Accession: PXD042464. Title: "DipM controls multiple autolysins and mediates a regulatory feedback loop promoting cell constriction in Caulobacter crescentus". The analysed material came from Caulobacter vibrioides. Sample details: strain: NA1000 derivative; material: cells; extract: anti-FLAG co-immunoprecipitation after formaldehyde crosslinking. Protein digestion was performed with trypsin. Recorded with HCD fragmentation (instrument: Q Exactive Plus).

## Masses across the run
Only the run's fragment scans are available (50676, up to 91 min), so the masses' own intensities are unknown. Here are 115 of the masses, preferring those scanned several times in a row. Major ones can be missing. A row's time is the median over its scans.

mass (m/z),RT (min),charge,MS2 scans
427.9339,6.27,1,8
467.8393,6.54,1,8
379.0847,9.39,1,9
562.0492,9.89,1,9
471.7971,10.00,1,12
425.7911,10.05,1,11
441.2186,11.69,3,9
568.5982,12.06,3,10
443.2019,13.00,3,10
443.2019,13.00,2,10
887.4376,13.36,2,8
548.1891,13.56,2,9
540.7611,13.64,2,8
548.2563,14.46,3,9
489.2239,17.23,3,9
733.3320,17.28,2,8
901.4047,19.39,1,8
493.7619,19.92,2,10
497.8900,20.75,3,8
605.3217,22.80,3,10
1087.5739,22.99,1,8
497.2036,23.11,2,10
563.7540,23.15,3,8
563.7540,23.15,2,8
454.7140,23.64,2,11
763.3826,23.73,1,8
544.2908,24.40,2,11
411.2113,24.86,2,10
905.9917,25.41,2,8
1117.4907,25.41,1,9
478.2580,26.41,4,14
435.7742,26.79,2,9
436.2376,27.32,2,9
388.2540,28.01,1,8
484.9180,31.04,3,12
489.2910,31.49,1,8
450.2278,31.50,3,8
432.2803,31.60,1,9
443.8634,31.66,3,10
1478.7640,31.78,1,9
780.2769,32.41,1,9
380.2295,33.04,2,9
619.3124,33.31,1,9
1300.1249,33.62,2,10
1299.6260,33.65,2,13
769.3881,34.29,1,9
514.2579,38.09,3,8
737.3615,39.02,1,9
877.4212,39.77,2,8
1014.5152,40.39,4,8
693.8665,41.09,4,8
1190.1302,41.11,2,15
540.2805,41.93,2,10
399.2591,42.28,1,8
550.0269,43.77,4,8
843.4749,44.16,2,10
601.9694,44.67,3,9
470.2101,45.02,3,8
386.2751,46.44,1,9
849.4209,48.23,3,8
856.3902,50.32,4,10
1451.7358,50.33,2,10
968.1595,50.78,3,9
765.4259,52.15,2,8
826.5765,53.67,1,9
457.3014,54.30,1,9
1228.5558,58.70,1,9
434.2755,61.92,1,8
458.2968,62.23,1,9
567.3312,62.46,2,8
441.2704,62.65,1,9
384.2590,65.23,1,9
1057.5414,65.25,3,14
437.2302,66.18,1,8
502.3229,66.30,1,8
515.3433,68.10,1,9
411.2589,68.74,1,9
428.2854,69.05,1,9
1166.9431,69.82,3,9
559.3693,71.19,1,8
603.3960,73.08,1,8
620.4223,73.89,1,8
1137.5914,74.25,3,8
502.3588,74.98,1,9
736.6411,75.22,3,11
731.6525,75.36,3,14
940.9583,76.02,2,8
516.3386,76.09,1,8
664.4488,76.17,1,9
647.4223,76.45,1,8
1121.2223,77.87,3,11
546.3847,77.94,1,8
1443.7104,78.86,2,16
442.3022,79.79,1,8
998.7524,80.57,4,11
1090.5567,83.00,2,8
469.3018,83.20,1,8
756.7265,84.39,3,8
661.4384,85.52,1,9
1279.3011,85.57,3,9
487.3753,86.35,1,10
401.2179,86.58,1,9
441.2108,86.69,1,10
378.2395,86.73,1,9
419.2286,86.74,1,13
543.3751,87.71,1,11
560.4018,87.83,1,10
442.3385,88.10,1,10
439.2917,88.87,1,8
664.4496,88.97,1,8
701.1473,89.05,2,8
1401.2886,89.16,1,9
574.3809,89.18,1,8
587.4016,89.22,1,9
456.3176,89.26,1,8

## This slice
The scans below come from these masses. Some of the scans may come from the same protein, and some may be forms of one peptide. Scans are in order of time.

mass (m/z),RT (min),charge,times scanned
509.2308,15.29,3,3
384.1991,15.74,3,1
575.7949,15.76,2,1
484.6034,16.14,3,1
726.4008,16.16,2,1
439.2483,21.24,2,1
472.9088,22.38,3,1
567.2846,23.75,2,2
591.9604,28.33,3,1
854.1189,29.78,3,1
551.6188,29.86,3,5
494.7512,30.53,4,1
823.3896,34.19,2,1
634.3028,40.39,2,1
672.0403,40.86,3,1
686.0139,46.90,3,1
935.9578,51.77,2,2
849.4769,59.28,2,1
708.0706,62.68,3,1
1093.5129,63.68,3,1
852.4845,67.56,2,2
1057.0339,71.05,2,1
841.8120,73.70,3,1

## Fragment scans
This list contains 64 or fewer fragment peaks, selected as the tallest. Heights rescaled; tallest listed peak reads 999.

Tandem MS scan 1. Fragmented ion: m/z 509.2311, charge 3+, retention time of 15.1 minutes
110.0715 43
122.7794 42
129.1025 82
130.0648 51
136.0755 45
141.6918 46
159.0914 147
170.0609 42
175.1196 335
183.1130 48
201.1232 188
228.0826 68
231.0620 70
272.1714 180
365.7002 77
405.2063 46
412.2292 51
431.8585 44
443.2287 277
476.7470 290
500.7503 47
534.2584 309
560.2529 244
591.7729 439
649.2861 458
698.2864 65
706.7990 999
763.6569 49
Peak identities:
* 175.1196 = y1 +R
* 405.2063 = y3 +TE
* 412.2292 = y6²⁺ +VYR
* 476.7470 = y7²⁺ +E
* 534.2584 = y8²⁺ +D
* 591.7729 = y9²⁺ +D
* 649.2861 = y10²⁺ +D
* 706.7990 = y11²⁺ +D
* 698.2864 = y11-NH3²⁺
* 201.1232 = a2
* 231.0620 = int DD
* 136.0755 = imm. Y
Match: IDDDDEVYRTER [confident, 99%]

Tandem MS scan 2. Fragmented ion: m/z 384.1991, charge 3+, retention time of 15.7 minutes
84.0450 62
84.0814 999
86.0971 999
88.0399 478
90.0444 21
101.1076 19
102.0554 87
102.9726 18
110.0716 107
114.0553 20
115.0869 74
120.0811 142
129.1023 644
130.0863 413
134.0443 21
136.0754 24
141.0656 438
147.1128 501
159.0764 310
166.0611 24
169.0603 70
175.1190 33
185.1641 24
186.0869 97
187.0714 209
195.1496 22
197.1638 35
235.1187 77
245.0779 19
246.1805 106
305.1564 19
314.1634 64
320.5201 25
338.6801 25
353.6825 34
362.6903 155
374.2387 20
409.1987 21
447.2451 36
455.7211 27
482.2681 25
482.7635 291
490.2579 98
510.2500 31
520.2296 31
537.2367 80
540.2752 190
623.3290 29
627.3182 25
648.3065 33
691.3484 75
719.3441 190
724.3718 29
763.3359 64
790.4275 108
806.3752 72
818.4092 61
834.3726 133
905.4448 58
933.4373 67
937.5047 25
Peak identities:
* 147.1128 = y1 +K
* 246.1805 = y2 +V
* 374.2387 = y4 +GA
* 447.2451 = y8²⁺
* 482.7635 = y9²⁺ +A
* 540.2752 = y10²⁺ +D
* 187.0714 = b2 +AD
* 834.3726 = b8
* 129.1023 = y1-H2O
* 130.0863 = y1-NH3
* 169.0603 = b2-H2O
* 159.0764 = a2
* 806.3752 = a8
* 84.0814 = imm. K-NH3
* 88.0399 = imm. D
* 101.1076 = imm. K
* 120.0811 = imm. F
Match: ADADRFTGAVK [confident, 99%]

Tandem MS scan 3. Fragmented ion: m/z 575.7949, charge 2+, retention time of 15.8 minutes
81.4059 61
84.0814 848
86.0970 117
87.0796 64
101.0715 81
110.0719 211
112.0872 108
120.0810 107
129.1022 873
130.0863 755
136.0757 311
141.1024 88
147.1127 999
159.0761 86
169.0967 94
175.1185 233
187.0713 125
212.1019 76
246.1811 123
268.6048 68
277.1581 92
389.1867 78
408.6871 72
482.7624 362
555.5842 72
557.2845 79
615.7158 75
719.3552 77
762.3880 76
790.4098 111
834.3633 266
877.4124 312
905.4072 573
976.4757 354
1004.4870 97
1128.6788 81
Same neutral mass as scan 2, in a different charge state and at about the same time. Shared peaks include scan 2's b2, b8, y1, y2 and y9²⁺.
Peak identities:
* 147.1127 = y1 +K
* 246.1811 = y2 +V
* 482.7624 = y9²⁺
* 187.0713 = b2 +AD
* 389.1867 = b7²⁺
* 834.3633 = b8 +G
* 905.4072 = b9 +A
* 1004.4870 = b10 +V
* 129.1022 = y1-H2O
* 130.0863 = y1-NH3
* 408.6871 = b8-H2O²⁺
* 159.0761 = a2
* 877.4124 = a9
* 84.0814 = imm. K-NH3
* 112.0872 = imm. R-NH3
* 120.0810 = imm. F
Match: ADADRFTGAVK [confident, 98%]

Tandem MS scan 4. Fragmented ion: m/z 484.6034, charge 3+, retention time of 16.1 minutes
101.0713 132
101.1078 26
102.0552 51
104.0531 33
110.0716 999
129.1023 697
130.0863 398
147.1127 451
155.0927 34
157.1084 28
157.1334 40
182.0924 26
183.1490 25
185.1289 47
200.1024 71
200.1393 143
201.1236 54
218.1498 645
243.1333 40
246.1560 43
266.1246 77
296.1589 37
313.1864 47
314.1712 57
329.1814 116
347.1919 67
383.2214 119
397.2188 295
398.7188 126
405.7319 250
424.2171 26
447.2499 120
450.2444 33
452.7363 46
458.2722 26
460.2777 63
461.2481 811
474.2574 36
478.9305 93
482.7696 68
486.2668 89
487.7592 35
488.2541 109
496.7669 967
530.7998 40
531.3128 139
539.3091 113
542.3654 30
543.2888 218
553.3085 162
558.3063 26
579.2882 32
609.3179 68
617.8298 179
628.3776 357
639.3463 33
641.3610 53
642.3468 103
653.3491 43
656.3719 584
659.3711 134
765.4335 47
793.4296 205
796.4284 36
Peak identities:
* 147.1127 = y1 +K
* 218.1498 = y2 +A
* 347.1919 = y3 +E
* 460.2777 = y4 +I
* 531.3128 = y5 +A
* 659.3711 = y6 +Q
* 796.4284 = y7 +H
* 398.7188 = y7²⁺
* 486.2668 = b4
* 543.2888 = b5 +G
* 656.3719 = b6 +L
* 793.4296 = b7 +H
* 397.2188 = b7²⁺
* 461.2481 = b8²⁺ +Q
* 496.7669 = b9²⁺ +A
* 553.3085 = b10²⁺ +I
* 617.8298 = b11²⁺ +E
* 653.3491 = b12²⁺ +A
* 129.1023 = y1-H2O
* 130.0863 = y1-NH3
* 200.1393 = y2-H2O
* 201.1236 = y2-NH3
* 329.1814 = y3-H2O
* 641.3610 = y6-H2O
* 642.3468 = y6-NH3
* 639.3463 = b6-NH3
* 452.7363 = b8-NH3²⁺
* 487.7592 = b9-H2O²⁺
* 488.2541 = b9-NH3²⁺
* 609.3179 = b11-NH3²⁺
* 458.2722 = a4
* 628.3776 = a6
* 765.4335 = a7
* 478.9305 = prec-NH3³⁺
* 157.1334 = int AI-CO
* 185.1289 = int AI
* 200.1024 = int QA
* 243.1333 = int IE
* 266.1246 = int HQ
* 296.1589 = int AIE-H2O
* 313.1864 = int QAI
* 314.1712 = int AIE
* 450.2444 = int LHQA
* 101.0713 = imm. Q
* 101.1078 = imm. K
* 102.0552 = imm. E
* 110.0716 = imm. H
Match: RLSEGLHQAIEAK [confident, 99%]

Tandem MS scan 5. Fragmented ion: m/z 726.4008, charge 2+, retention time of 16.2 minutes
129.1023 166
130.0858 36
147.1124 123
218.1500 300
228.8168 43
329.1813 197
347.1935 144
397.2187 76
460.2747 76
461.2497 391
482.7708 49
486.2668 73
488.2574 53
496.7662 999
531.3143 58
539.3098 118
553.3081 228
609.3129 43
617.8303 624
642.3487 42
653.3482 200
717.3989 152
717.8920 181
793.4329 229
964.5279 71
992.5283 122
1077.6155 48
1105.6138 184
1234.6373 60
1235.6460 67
Same neutral mass as scan 4, in a different charge state and at about the same time. The peaks in common include that scan's b10²⁺, b11²⁺, b12²⁺, y1, y2, y3, y4 and y5.
Peak identities:
* 147.1124 = y1 +K
* 218.1500 = y2 +A
* 347.1935 = y3 +E
* 460.2747 = y4 +I
* 531.3143 = y5 +A
* 486.2668 = b4
* 793.4329 = b7 +GLH
* 397.2187 = b7²⁺
* 461.2497 = b8²⁺ +Q
* 992.5283 = b9 +A
* 496.7662 = b9²⁺
* 1105.6138 = b10 +I
* 553.3081 = b10²⁺
* 617.8303 = b11²⁺ +E
* 653.3482 = b12²⁺ +A
* 129.1023 = y1-H2O
* 130.0858 = y1-NH3
* 329.1813 = y3-H2O
* 642.3487 = y6-NH3
* 488.2574 = b9-NH3²⁺
* 609.3129 = b11-NH3²⁺
* 964.5279 = a9
* 1077.6155 = a10
* 717.3989 = prec-H2O²⁺
* 717.8920 = prec-NH3²⁺
Match: RLSEGLHQAIEAK [confident, 99%]

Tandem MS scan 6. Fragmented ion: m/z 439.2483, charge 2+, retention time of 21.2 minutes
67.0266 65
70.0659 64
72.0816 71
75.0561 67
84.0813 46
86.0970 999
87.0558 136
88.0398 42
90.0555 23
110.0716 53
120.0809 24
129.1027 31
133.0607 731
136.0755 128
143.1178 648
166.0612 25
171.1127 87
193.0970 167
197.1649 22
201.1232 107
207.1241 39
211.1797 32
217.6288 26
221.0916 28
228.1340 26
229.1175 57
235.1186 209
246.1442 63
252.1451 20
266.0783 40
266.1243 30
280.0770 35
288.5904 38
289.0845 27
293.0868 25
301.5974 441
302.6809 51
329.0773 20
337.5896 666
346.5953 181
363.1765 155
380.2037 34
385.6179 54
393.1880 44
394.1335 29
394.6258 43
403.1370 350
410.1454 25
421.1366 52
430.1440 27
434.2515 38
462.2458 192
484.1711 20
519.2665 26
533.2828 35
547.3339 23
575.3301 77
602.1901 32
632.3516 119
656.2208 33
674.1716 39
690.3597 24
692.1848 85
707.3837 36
Peak identities:
* 133.0607 = y1 +N
* 246.1442 = y2 +L
* 707.3837 = y6
* 171.1127 = b2 +GI
* 533.2828 = b5 +PHQ
* 632.3516 = b6 +V
* 228.1340 = y2-H2O
* 229.1175 = y2-NH3
* 690.3597 = y6-NH3
* 143.1178 = a2
* 207.1241 = int PH-CO
* 235.1186 = int PH
* 266.1243 = int HQ
* 363.1765 = int PHQ
* 462.2458 = int PHQV
* 575.3301 = int PHQVL
* 70.0659 = imm. P
* 72.0816 = imm. V
* 86.0970 = imm. L/I
* 87.0558 = imm. N
* 110.0716 = imm. H
Match: GIPHQVLN [fairly confident, 85%]

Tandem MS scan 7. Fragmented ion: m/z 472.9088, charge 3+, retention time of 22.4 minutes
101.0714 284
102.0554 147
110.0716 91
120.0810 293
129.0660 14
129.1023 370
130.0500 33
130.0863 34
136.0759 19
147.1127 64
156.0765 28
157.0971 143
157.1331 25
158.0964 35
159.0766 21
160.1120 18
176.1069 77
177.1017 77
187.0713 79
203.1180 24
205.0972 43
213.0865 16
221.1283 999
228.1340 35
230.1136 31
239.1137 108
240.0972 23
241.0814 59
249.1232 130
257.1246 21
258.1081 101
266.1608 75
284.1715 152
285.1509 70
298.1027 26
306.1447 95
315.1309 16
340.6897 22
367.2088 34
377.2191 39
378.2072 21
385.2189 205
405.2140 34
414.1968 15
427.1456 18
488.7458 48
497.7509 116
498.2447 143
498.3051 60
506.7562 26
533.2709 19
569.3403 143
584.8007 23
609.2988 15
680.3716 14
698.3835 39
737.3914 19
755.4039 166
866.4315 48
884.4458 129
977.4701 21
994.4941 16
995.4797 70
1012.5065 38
Peak identities:
* 147.1127 = y1 +K
* 284.1715 = y2 +H
* 385.2189 = y3 +T
* 498.3051 = y4 +I
* 569.3403 = y5 +A
* 698.3835 = y6 +E
* 755.4039 = y7 +G
* 378.2072 = y7²⁺
* 884.4458 = y8 +E
* 1012.5065 = y9 +Q
* 506.7562 = y9²⁺
* 584.8007 = y11²⁺ +GV
* 249.1232 = b2 +TF
* 306.1447 = b3 +G
* 405.2140 = b4 +V
* 533.2709 = b5 +Q
* 129.1023 = y1-H2O
* 130.0863 = y1-NH3
* 266.1608 = y2-H2O
* 367.2088 = y3-H2O
* 680.3716 = y6-H2O
* 340.6897 = y6-H2O²⁺
* 737.3914 = y7-H2O
* 866.4315 = y8-H2O
* 994.4941 = y9-H2O
* 995.4797 = y9-NH3
* 497.7509 = y9-H2O²⁺
* 498.2447 = y9-NH3²⁺
* 221.1283 = a2
* 377.2191 = a4
* 157.0971 = int GV
* 159.0766 = int EG-CO
* 177.1017 = int FG-CO
* 187.0713 = int EG
* 205.0972 = int FG
* 228.1340 = int VQ
* 230.1136 = int QE-CO
* 239.1137 = int TH
* 240.0972 = int QE-H2O
* 258.1081 = int QE
* 315.1309 = int QEG
* 414.1968 = int GVQE
* 101.0714 = imm. Q
* 102.0554 = imm. E
* 110.0716 = imm. H
* 120.0810 = imm. F
Match: TFGVQEGEAITHK [confident, 99%]

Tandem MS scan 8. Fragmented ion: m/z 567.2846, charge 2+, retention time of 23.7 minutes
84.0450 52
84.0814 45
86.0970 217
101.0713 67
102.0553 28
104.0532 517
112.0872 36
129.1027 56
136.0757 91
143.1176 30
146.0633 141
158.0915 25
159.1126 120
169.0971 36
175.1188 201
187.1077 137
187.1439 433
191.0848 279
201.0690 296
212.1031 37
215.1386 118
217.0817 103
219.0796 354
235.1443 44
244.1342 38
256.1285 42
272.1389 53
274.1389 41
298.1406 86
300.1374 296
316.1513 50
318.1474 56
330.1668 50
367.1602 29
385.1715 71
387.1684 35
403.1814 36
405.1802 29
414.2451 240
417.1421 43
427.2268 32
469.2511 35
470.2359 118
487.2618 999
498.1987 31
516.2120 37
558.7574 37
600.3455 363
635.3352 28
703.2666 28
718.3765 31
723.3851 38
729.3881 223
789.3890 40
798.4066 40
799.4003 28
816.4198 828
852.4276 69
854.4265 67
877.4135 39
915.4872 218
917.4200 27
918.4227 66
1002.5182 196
Peak identities:
* 175.1188 = y1 +R
* 487.2618 = y4 +PTN
* 600.3455 = y5 +I
* 729.3881 = y6 +E
* 816.4198 = y7 +S
* 915.4872 = y8 +V
* 1002.5182 = y9 +S
* 219.0796 = b2 +MS
* 318.1474 = b3 +V
* 405.1802 = b4 +S
* 158.0915 = y1-NH3
* 469.2511 = y4-H2O
* 470.2359 = y4-NH3
* 798.4066 = y7-H2O
* 799.4003 = y7-NH3
* 201.0690 = b2-H2O
* 300.1374 = b3-H2O
* 387.1684 = b4-H2O
* 516.2120 = b5-H2O
* 191.0848 = a2
* 159.1126 = int SV-CO
* 169.0971 = int SV-H2O
* 187.1077 = int SV
* 217.0817 = int SE
* 256.1285 = int SVS-H2O
* 274.1389 = int SVS
* 298.1406 = int VSE-H2O
* 316.1513 = int VSE
* 330.1668 = int SEI
* 403.1814 = int SVSE
* 84.0450 = imm. E-H2O
* 86.0970 = imm. L/I
* 102.0553 = imm. E
* 104.0532 = imm. M
* 112.0872 = imm. R-NH3
Match: MSVSEIPTNR [confident, 99%]

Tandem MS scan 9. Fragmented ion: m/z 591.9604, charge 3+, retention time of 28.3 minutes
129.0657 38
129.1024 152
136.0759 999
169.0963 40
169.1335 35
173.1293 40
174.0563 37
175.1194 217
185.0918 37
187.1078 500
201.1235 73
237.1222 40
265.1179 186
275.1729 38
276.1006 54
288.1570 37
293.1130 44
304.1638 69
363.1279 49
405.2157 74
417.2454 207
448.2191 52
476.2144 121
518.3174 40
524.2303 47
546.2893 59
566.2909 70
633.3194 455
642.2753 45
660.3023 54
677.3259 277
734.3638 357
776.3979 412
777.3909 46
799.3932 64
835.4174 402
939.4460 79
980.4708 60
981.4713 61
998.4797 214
Peak identities:
* 175.1194 = y1 +R
* 304.1638 = y2 +E
* 417.2454 = y3 +I
* 546.2893 = y4 +E
* 633.3194 = y5 +S
* 734.3638 = y6 +T
* 835.4174 = y7 +T
* 998.4797 = y8 +Y
* 448.2191 = b4
* 677.3259 = b6 +TQ
* 776.3979 = b7 +V
* 980.4708 = y8-H2O
* 169.0963 = b2-NH3
* 660.3023 = b6-NH3
* 237.1222 = int YT-CO
* 265.1179 = int YT
* 136.0759 = imm. Y
* 981.4713 = y8-H2O+i
Match: KGFDTQVYTTSEIER [confident, 99%]

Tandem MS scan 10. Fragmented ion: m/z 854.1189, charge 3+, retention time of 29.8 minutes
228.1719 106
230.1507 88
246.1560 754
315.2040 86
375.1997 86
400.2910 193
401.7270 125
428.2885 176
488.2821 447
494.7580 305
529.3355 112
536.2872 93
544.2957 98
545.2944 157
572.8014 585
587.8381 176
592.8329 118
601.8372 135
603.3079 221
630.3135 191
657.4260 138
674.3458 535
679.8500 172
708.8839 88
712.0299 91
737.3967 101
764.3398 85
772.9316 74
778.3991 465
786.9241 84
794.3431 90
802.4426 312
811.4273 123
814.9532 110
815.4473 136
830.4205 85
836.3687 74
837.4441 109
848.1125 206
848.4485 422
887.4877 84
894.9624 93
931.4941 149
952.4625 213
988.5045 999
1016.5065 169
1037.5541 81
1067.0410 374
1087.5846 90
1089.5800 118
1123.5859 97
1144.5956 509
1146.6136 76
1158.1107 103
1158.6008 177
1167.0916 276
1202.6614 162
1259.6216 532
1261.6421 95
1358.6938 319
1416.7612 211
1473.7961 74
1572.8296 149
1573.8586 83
Peak identities: no ion series assigned
Match: no reliable match

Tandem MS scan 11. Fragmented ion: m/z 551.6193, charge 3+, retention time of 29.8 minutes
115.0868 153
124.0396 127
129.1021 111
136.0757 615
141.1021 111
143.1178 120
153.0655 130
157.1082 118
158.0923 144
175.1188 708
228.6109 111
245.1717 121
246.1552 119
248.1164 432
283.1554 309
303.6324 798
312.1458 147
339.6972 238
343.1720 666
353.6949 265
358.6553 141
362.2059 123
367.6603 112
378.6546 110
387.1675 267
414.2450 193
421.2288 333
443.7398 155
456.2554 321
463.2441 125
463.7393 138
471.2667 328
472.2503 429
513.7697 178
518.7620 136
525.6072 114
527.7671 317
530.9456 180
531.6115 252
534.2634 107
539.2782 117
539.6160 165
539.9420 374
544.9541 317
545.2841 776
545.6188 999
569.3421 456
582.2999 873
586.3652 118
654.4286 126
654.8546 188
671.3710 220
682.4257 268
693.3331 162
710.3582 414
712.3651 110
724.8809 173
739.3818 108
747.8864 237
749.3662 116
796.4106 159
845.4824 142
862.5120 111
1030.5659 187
Peak identities: no ion series assigned
Match: no reliable match

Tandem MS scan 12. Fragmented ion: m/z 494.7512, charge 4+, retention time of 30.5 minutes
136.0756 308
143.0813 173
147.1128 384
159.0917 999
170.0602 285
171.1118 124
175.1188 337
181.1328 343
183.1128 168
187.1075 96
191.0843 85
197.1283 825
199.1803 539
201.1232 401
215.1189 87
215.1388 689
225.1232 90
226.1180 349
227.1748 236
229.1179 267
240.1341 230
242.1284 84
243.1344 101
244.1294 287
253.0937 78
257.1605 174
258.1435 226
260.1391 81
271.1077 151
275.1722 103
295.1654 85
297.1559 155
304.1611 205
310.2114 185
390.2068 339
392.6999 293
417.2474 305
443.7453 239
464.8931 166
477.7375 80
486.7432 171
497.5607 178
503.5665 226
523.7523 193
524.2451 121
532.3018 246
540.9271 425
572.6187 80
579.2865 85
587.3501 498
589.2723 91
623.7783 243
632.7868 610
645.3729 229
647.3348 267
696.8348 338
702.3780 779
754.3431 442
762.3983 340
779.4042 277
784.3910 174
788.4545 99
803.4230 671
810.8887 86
Peak identities:
* 147.1128 = y1 +K
* 275.1722 = y2 +Q
* 532.3018 = y4 +EK
* 647.3348 = y5 +D
* 784.3910 = y6 +H
* 392.6999 = y6²⁺
* 523.7523 = y8²⁺ +FD
* 589.2723 = y9²⁺ +M
* 632.7868 = y10²⁺ +S
* 696.8348 = y11²⁺ +K
* 464.8931 = y11³⁺
* 754.3431 = y12²⁺ +D
* 810.8887 = y13²⁺ +L
* 540.9271 = y13³⁺
* 243.1344 = b2 +EL
* 257.1605 = y2-H2O
* 258.1435 = y2-NH3
* 623.7783 = y10-H2O²⁺
* 225.1232 = b2-H2O
* 215.1388 = a2
Match: ELILDKSMFDHDEKQK [confident, 99%]

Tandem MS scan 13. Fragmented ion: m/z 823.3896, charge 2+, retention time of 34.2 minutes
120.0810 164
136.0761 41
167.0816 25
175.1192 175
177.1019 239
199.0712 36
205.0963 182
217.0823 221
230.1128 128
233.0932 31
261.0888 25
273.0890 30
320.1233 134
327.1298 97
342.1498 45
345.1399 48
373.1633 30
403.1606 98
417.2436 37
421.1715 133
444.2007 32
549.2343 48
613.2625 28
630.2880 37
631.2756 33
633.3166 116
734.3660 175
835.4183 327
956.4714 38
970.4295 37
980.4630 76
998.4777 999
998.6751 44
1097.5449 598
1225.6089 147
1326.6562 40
Relative to scan 9, this peptide measures about 128.09 Da lighter. The peaks in common include that scan's y1, y3, y5, y6, y7 and y8. Moved by the same mass: that scan's b4 to 320.1233 (b3 here), b6 to 549.2343 (b5 here).
Peak identities:
* 175.1192 = y1 +R
* 417.2436 = y3 +IE
* 633.3166 = y5 +SE
* 734.3660 = y6 +T
* 835.4183 = y7 +T
* 998.4777 = y8 +Y
* 1097.5449 = y9 +V
* 1225.6089 = y10 +Q
* 1326.6562 = y11 +T
* 205.0963 = b2 +GF
* 320.1233 = b3 +D
* 421.1715 = b4 +T
* 549.2343 = b5 +Q
* 980.4630 = y8-H2O
* 403.1606 = b4-H2O
* 630.2880 = b6-H2O
* 631.2756 = b6-NH3
* 177.1019 = a2
* 199.0712 = int DT-H2O
* 217.0823 = int DT
* 230.1128 = int TQ
* 327.1298 = int DTQ-H2O
* 345.1399 = int DTQ
* 120.0810 = imm. F
* 136.0761 = imm. Y
Match: GFDTQVYTTSEIER [confident, 99%]

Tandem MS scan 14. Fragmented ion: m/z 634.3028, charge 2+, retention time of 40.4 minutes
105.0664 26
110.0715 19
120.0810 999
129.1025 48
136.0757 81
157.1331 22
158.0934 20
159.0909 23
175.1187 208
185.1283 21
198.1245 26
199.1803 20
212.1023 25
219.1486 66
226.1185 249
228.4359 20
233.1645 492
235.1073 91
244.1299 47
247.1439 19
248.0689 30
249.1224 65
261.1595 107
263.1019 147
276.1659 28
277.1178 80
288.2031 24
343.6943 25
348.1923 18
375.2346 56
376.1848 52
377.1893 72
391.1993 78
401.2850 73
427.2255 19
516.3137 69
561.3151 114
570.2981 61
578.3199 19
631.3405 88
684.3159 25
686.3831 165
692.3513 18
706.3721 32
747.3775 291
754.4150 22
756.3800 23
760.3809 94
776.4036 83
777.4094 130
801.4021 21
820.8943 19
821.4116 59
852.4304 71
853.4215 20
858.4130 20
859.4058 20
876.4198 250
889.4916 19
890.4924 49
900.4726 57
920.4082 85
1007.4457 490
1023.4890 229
Peak identities:
* 175.1187 = y1 +R
* 288.2031 = y2 +L
* 401.2850 = y3 +L
* 516.3137 = y4 +D
* 631.3405 = y5 +D
* 760.3809 = y6 +E
* 920.4082 = y7 +C[Carbamidomethyl]
* 1007.4457 = y8 +S
* 261.1595 = b2 +FL
* 348.1923 = b3 +S
* 158.0934 = y1-NH3
* 233.1645 = a2
* 248.0689 = int SC[Carbamidomethyl]
* 120.0810 = imm. F
Match: FLSC[Carbamidomethyl]EDDLLR [confident, 99%]

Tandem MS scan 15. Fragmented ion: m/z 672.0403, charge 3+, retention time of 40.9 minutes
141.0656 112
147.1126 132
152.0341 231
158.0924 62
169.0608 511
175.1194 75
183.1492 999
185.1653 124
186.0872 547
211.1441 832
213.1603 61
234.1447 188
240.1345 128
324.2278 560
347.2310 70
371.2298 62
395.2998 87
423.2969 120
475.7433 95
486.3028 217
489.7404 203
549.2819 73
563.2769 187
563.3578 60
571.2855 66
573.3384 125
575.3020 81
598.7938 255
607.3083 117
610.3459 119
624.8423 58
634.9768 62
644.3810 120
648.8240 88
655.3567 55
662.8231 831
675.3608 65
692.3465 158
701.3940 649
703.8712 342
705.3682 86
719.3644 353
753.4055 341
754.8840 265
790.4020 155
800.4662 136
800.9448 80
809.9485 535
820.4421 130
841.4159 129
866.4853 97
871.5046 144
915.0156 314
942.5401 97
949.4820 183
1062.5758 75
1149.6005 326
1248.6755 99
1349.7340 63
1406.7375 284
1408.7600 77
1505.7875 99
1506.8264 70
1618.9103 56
Peak identities:
* 147.1126 = y1 +K
* 234.1447 = y2 +S
* 347.2310 = y3 +L
* 692.3465 = y6 +SEE
* 820.4421 = y7 +K
* 949.4820 = y8 +E
* 1062.5758 = y9 +I
* 1149.6005 = y10 +S
* 575.3020 = y10²⁺
* 1248.6755 = y11 +V
* 624.8423 = y11²⁺
* 675.3608 = y12²⁺ +T
* 1406.7375 = y13 +G
* 703.8712 = y13²⁺
* 753.4055 = y14²⁺ +V
* 809.9485 = y15²⁺ +L
* 866.4853 = y16²⁺ +I
* 915.0156 = y17²⁺ +P
* 610.3459 = y17³⁺
* 186.0872 = b2 +GQ
* 800.9448 = y15-H2O²⁺
* 169.0608 = b2-NH3
* 158.0924 = a2
* 324.2278 = int PIL
* 371.2298 = int IEK
* 423.2969 = int PILV
Match: GQPILVGTVSIEKSEELSK [confident, 99%]

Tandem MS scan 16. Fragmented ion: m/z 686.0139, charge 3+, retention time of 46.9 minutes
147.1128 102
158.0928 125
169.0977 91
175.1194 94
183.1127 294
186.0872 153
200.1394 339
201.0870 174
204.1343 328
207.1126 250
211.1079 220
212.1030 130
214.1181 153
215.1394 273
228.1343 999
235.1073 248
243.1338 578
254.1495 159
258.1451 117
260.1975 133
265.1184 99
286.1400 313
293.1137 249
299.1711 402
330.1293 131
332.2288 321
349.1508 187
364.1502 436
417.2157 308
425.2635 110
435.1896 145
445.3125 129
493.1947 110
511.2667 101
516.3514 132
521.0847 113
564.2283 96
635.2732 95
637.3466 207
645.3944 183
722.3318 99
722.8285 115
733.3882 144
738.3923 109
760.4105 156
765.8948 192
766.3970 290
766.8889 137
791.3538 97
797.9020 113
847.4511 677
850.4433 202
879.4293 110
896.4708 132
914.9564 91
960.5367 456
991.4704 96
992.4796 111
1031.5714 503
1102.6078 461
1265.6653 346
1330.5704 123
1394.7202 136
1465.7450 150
Peak identities:
* 147.1128 = y1 +K
* 204.1343 = y2 +G
* 332.2288 = y3 +K
* 445.3125 = y4 +L
* 516.3514 = y5 +A
* 645.3944 = y6 +E
* 760.4105 = y7 +D
* 847.4511 = y8 +S
* 960.5367 = y9 +L
* 1031.5714 = y10 +A
* 1102.6078 = y11 +A
* 1265.6653 = y12 +Y
* 1394.7202 = y13 +E
* 1465.7450 = y14 +A
* 733.3882 = y14²⁺
* 797.9020 = y15²⁺ +E
* 879.4293 = y16²⁺ +Y
* 914.9564 = y17²⁺ +A
* 228.1343 = b2 +IN
* 299.1711 = b3 +A
* 791.3538 = b7
* 211.1079 = b2-NH3
* 200.1394 = a2
* 158.0928 = int NA-CO
* 186.0872 = int NA
* 201.0870 = int EA
* 207.1126 = int AY-CO
* 235.1073 = int AY
* 265.1184 = int YE-CO
* 293.1137 = int YE
* 330.1293 = int EAE
* 349.1508 = int NAY
* 364.1502 = int AYE
* 435.1896 = int AYEA
* 493.1947 = int YEAE
Match: INAYEAEYAALSDEALKGK [confident, 99%]
Likely also present: DGLVNILGGC[Carbamidomethyl]C[Carbamidomethyl]GTTPDHIR, charge 3, m/z 685.66; its peaks: y1 175.1194, b3 286.1400, y3 425.2635, y6 738.3923, y12 1330.5704

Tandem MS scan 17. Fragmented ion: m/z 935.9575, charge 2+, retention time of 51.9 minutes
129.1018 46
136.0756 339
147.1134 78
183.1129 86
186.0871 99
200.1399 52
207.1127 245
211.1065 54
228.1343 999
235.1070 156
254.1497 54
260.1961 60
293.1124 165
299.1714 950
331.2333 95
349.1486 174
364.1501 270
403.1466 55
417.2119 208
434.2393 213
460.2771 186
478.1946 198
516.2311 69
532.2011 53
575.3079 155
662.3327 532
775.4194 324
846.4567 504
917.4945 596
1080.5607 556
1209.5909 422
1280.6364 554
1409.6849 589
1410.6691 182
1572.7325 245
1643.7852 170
Compared with scan 16, this peptide measures about 185.12 Da lighter. Recurring here: scan 16's b2, b3 and y1. Moved by the same mass: scan 16's y4 to 260.1961 (y2 here), y5 to 331.2333 (y3 here), y6 to 460.2771 (y4 here), y8 to 662.3327 (y6 here), y9 to 775.4194 (y7 here).
Peak identities:
* 147.1134 = y1 +K
* 260.1961 = y2 +L
* 331.2333 = y3 +A
* 460.2771 = y4 +E
* 575.3079 = y5 +D
* 662.3327 = y6 +S
* 775.4194 = y7 +L
* 846.4567 = y8 +A
* 917.4945 = y9 +A
* 1080.5607 = y10 +Y
* 1280.6364 = y12 +AE
* 1409.6849 = y13 +E
* 1572.7325 = y14 +Y
* 1643.7852 = y15 +A
* 228.1343 = b2 +IN
* 299.1714 = b3 +A
* 1209.5909 = b11
* 129.1018 = y1-H2O
* 211.1065 = b2-NH3
* 200.1399 = a2
* 186.0871 = int NA
* 207.1127 = int AY-CO
* 235.1070 = int AY
* 293.1124 = int YE
* 349.1486 = int NAY
* 364.1501 = int AYE
* 403.1466 = int SDEA
* 478.1946 = int NAYE
* 136.0756 = imm. Y
Match: INAYEAEYAALSDEALK [confident, 99%]

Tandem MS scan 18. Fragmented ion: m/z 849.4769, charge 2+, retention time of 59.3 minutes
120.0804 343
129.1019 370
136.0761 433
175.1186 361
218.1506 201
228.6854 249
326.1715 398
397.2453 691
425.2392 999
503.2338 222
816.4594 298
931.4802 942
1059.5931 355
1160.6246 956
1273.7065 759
Peak identities:
* 175.1186 = y1 +R
* 816.4594 = y8
* 931.4802 = y9 +D
* 1059.5931 = y10 +K
* 1160.6246 = y11 +T
* 1273.7065 = y12 +L
* 326.1715 = b3 +[Gln->pyro-Glu]-QTL
* 425.2392 = b4 +V
* 397.2453 = a4
Match: [Gln->pyro-Glu]-QTLVLTKDAVEAISAR [fairly confident, 90%]

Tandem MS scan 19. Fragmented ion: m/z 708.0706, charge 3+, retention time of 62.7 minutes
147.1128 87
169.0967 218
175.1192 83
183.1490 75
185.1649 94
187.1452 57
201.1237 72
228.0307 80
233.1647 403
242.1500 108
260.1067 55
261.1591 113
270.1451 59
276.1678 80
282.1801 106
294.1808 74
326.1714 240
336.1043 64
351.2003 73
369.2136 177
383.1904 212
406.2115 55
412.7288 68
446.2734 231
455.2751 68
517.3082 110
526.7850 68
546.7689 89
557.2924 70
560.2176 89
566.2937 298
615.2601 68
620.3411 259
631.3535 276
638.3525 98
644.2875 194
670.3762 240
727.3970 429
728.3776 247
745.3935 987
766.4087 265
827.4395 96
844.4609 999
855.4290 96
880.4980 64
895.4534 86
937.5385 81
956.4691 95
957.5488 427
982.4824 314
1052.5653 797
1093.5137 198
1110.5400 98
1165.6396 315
Peak identities:
* 175.1192 = y1 +R
* 276.1678 = y2 +T
* 446.2734 = y4 +GI
* 517.3082 = y5 +A
* 631.3535 = y6 +N
* 745.3935 = y7 +N
* 844.4609 = y8 +V
* 957.5488 = y9 +L
* 557.2924 = b5
* 670.3762 = b6 +L
* 727.3970 = b7 +G
* 412.7288 = b8²⁺ +P
* 937.5385 = b9 +I
* 1052.5653 = b10 +D
* 526.7850 = b10²⁺
* 1165.6396 = b11 +I
* 728.3776 = y7-NH3
* 827.4395 = y8-NH3
* 270.1451 = b5-H2O²⁺
* 242.1500 = int AGI
* 326.1714 = int PID
* 383.1904 = int GPID
Match: KVEAELGPIDILVNNAGITR [confident, 99%]
Likely also present: FLPALSPATLQSESLGQSFK, charge 3, m/z 707.71; its peaks: y1 147.1128, b2 261.1591, y2 294.1808, y5 566.2937, y7 766.4087, y8 895.4534, y9 982.4824, y10 1110.5400

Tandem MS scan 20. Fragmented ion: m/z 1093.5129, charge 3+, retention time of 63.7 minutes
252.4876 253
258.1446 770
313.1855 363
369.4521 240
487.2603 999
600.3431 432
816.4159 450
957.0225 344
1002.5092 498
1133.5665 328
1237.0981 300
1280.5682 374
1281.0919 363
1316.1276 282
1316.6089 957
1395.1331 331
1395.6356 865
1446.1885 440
Compared with scan 8, this peptide measures about 2144.96 Da heavier. Shared peaks include scan 8's y4, y5, y7 and y9.
Peak identities:
* 487.2603 = y4
* 600.3431 = y5 +I
* 816.4159 = y7 +SE
* 1002.5092 = y9 +SV
* 1133.5665 = y10 +M
* 1237.0981 = y21²⁺
* 1316.1276 = y23²⁺ +AS
* 1395.1331 = y25²⁺ +GT
* 258.1446 = b3 +LSG
* 1395.6356 = y25²⁺+i
Match: LSGMTGTASTEAQEFDDIYKMSVSEIPTNR [fairly confident, 90%]

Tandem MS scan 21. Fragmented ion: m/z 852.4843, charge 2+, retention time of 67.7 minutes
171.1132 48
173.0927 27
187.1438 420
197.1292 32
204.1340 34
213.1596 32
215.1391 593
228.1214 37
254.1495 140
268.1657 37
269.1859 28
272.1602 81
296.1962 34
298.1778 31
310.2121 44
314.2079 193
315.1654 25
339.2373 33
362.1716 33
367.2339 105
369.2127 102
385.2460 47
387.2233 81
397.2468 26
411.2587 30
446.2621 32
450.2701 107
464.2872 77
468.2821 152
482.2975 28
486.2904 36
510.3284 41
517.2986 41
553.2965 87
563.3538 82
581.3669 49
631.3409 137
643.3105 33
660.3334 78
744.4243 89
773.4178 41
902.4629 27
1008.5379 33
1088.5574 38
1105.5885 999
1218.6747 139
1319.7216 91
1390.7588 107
Peak identities:
* 204.1340 = y2 +GK
* 446.2621 = y4 +LE
* 517.2986 = y5 +A
* 631.3409 = y6 +N
* 744.4243 = y7 +L
* 1008.5379 = y9 +TY
* 1105.5885 = y10 +P
* 553.2965 = y10²⁺
* 1218.6747 = y11 +L
* 1319.7216 = y12 +T
* 1390.7588 = y13 +A
* 215.1391 = b2 +TL
* 314.2079 = b3 +V
* 385.2460 = b4 +A
* 486.2904 = b5 +T
* 315.1654 = y3-H2O
* 1088.5574 = y10-NH3
* 197.1292 = b2-H2O
* 296.1962 = b3-H2O
* 367.2339 = b4-H2O
* 468.2821 = b5-H2O
* 581.3669 = b6-H2O
* 187.1438 = a2
* 171.1132 = int VA
* 173.0927 = int AT
* 213.1596 = int LV
* 254.1495 = int VAT-H2O
* 272.1602 = int VAT
* 362.1716 = int PTY
* 660.3334 = int PTYLNA
Match: TLVATLPTYLNALEGK [confident, 99%]

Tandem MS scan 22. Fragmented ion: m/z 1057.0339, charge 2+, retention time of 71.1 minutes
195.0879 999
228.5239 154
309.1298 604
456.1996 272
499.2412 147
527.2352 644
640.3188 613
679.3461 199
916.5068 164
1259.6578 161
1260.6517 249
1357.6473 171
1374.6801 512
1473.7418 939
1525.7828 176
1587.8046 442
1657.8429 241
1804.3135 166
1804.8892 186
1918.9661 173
Peak identities:
* 916.5068 = y8
* 1259.6578 = y11 +EVD
* 1374.6801 = y12 +D
* 1473.7418 = y13 +V
* 1657.8429 = y15 +AI
* 1918.9661 = y17 +NF
* 195.0879 = b2 +GH
* 309.1298 = b3 +N
* 456.1996 = b4 +F
* 527.2352 = b5 +A
* 640.3188 = b6 +I
* 1357.6473 = y12-NH3
* 499.2412 = a5
* 1260.6517 = y11+i
Match: GHNFAIVDEVDSILIDEAR [fairly confident, 90%]

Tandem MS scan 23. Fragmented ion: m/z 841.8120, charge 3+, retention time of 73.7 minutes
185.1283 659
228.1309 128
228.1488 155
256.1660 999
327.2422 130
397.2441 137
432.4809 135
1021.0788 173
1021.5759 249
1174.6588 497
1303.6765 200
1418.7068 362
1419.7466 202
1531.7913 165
Peak identities:
* 1174.6588 = y11
* 1303.6765 = y12 +E
* 1418.7068 = y13 +D
* 1531.7913 = y14 +L
* 1021.0788 = y19²⁺
* 185.1283 = b2 +AL
* 256.1660 = b3 +A
* 397.2441 = int PSVL
* 1021.5759 = y19²⁺+i
Match: ALAVQPSVLLLDEPFGALDATVRK [fairly confident, 90%]

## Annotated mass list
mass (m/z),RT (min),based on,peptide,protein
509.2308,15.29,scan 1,IDDDDEVYRTER,secA
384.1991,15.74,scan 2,ADADRFTGAVK,cysA
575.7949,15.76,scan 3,ADADRFTGAVK,cysA
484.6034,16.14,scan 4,RLSEGLHQAIEAK,secA
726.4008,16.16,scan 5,RLSEGLHQAIEAK,secA
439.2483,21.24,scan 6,GIPHQVLN,secA
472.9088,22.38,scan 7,TFGVQEGEAITHK,secA
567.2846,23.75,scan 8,MSVSEIPTNR,secA
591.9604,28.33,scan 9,KGFDTQVYTTSEIER,leuB
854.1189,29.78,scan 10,unlabelled,-
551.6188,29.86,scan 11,unlabelled,-
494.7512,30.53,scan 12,ELILDKSMFDHDEKQK,secA
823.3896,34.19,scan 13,GFDTQVYTTSEIER,leuB
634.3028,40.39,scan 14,FLSC[Carbamidomethyl]EDDLLR,secA
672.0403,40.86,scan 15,GQPILVGTVSIEKSEELSK,secA
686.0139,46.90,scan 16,INAYEAEYAALSDEALKGK,secA
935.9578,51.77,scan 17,INAYEAEYAALSDEALK,secA
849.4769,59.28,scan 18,[Gln->pyro-Glu]-QTLVLTKDAVEAISAR,rplD
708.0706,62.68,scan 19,KVEAELGPIDILVNNAGITR,Acetoacetyl-CoA reductase (A0A0H3C629)
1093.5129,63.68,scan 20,LSGMTGTASTEAQEFDDIYKMSVSEIPTNR,secA
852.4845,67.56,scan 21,TLVATLPTYLNALEGK,secA
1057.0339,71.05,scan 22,GHNFAIVDEVDSILIDEAR,secA
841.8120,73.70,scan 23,ALAVQPSVLLLDEPFGALDATVRK,cysA

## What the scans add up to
- Scans 1, 4, 5, 6, 7, 8, 12, 14, 15, 16, 17, 20, 21 and 22: 13 peptides of Protein translocase subunit SecA (secA, B8H392). These scans cover residues 27-45, 108-123, 201-219, 244-259, 338-350, 377-406, 411-422, 439-457, 473-480, 599-608 and 621-633 of its 923 residues.
- Scans 2, 3 and 23: 2 peptides of Sulfate/thiosulfate import ATP-binding protein CysA (cysA, Q9A7X1). These scans cover residues 150-173 and 318-328 of its 339 residues.
- Scans 9 and 13: 2 peptides of 3-isopropylmalate dehydrogenase (leuB, Q9ABN3). These scans cover residues 152-166 of its 350 residues.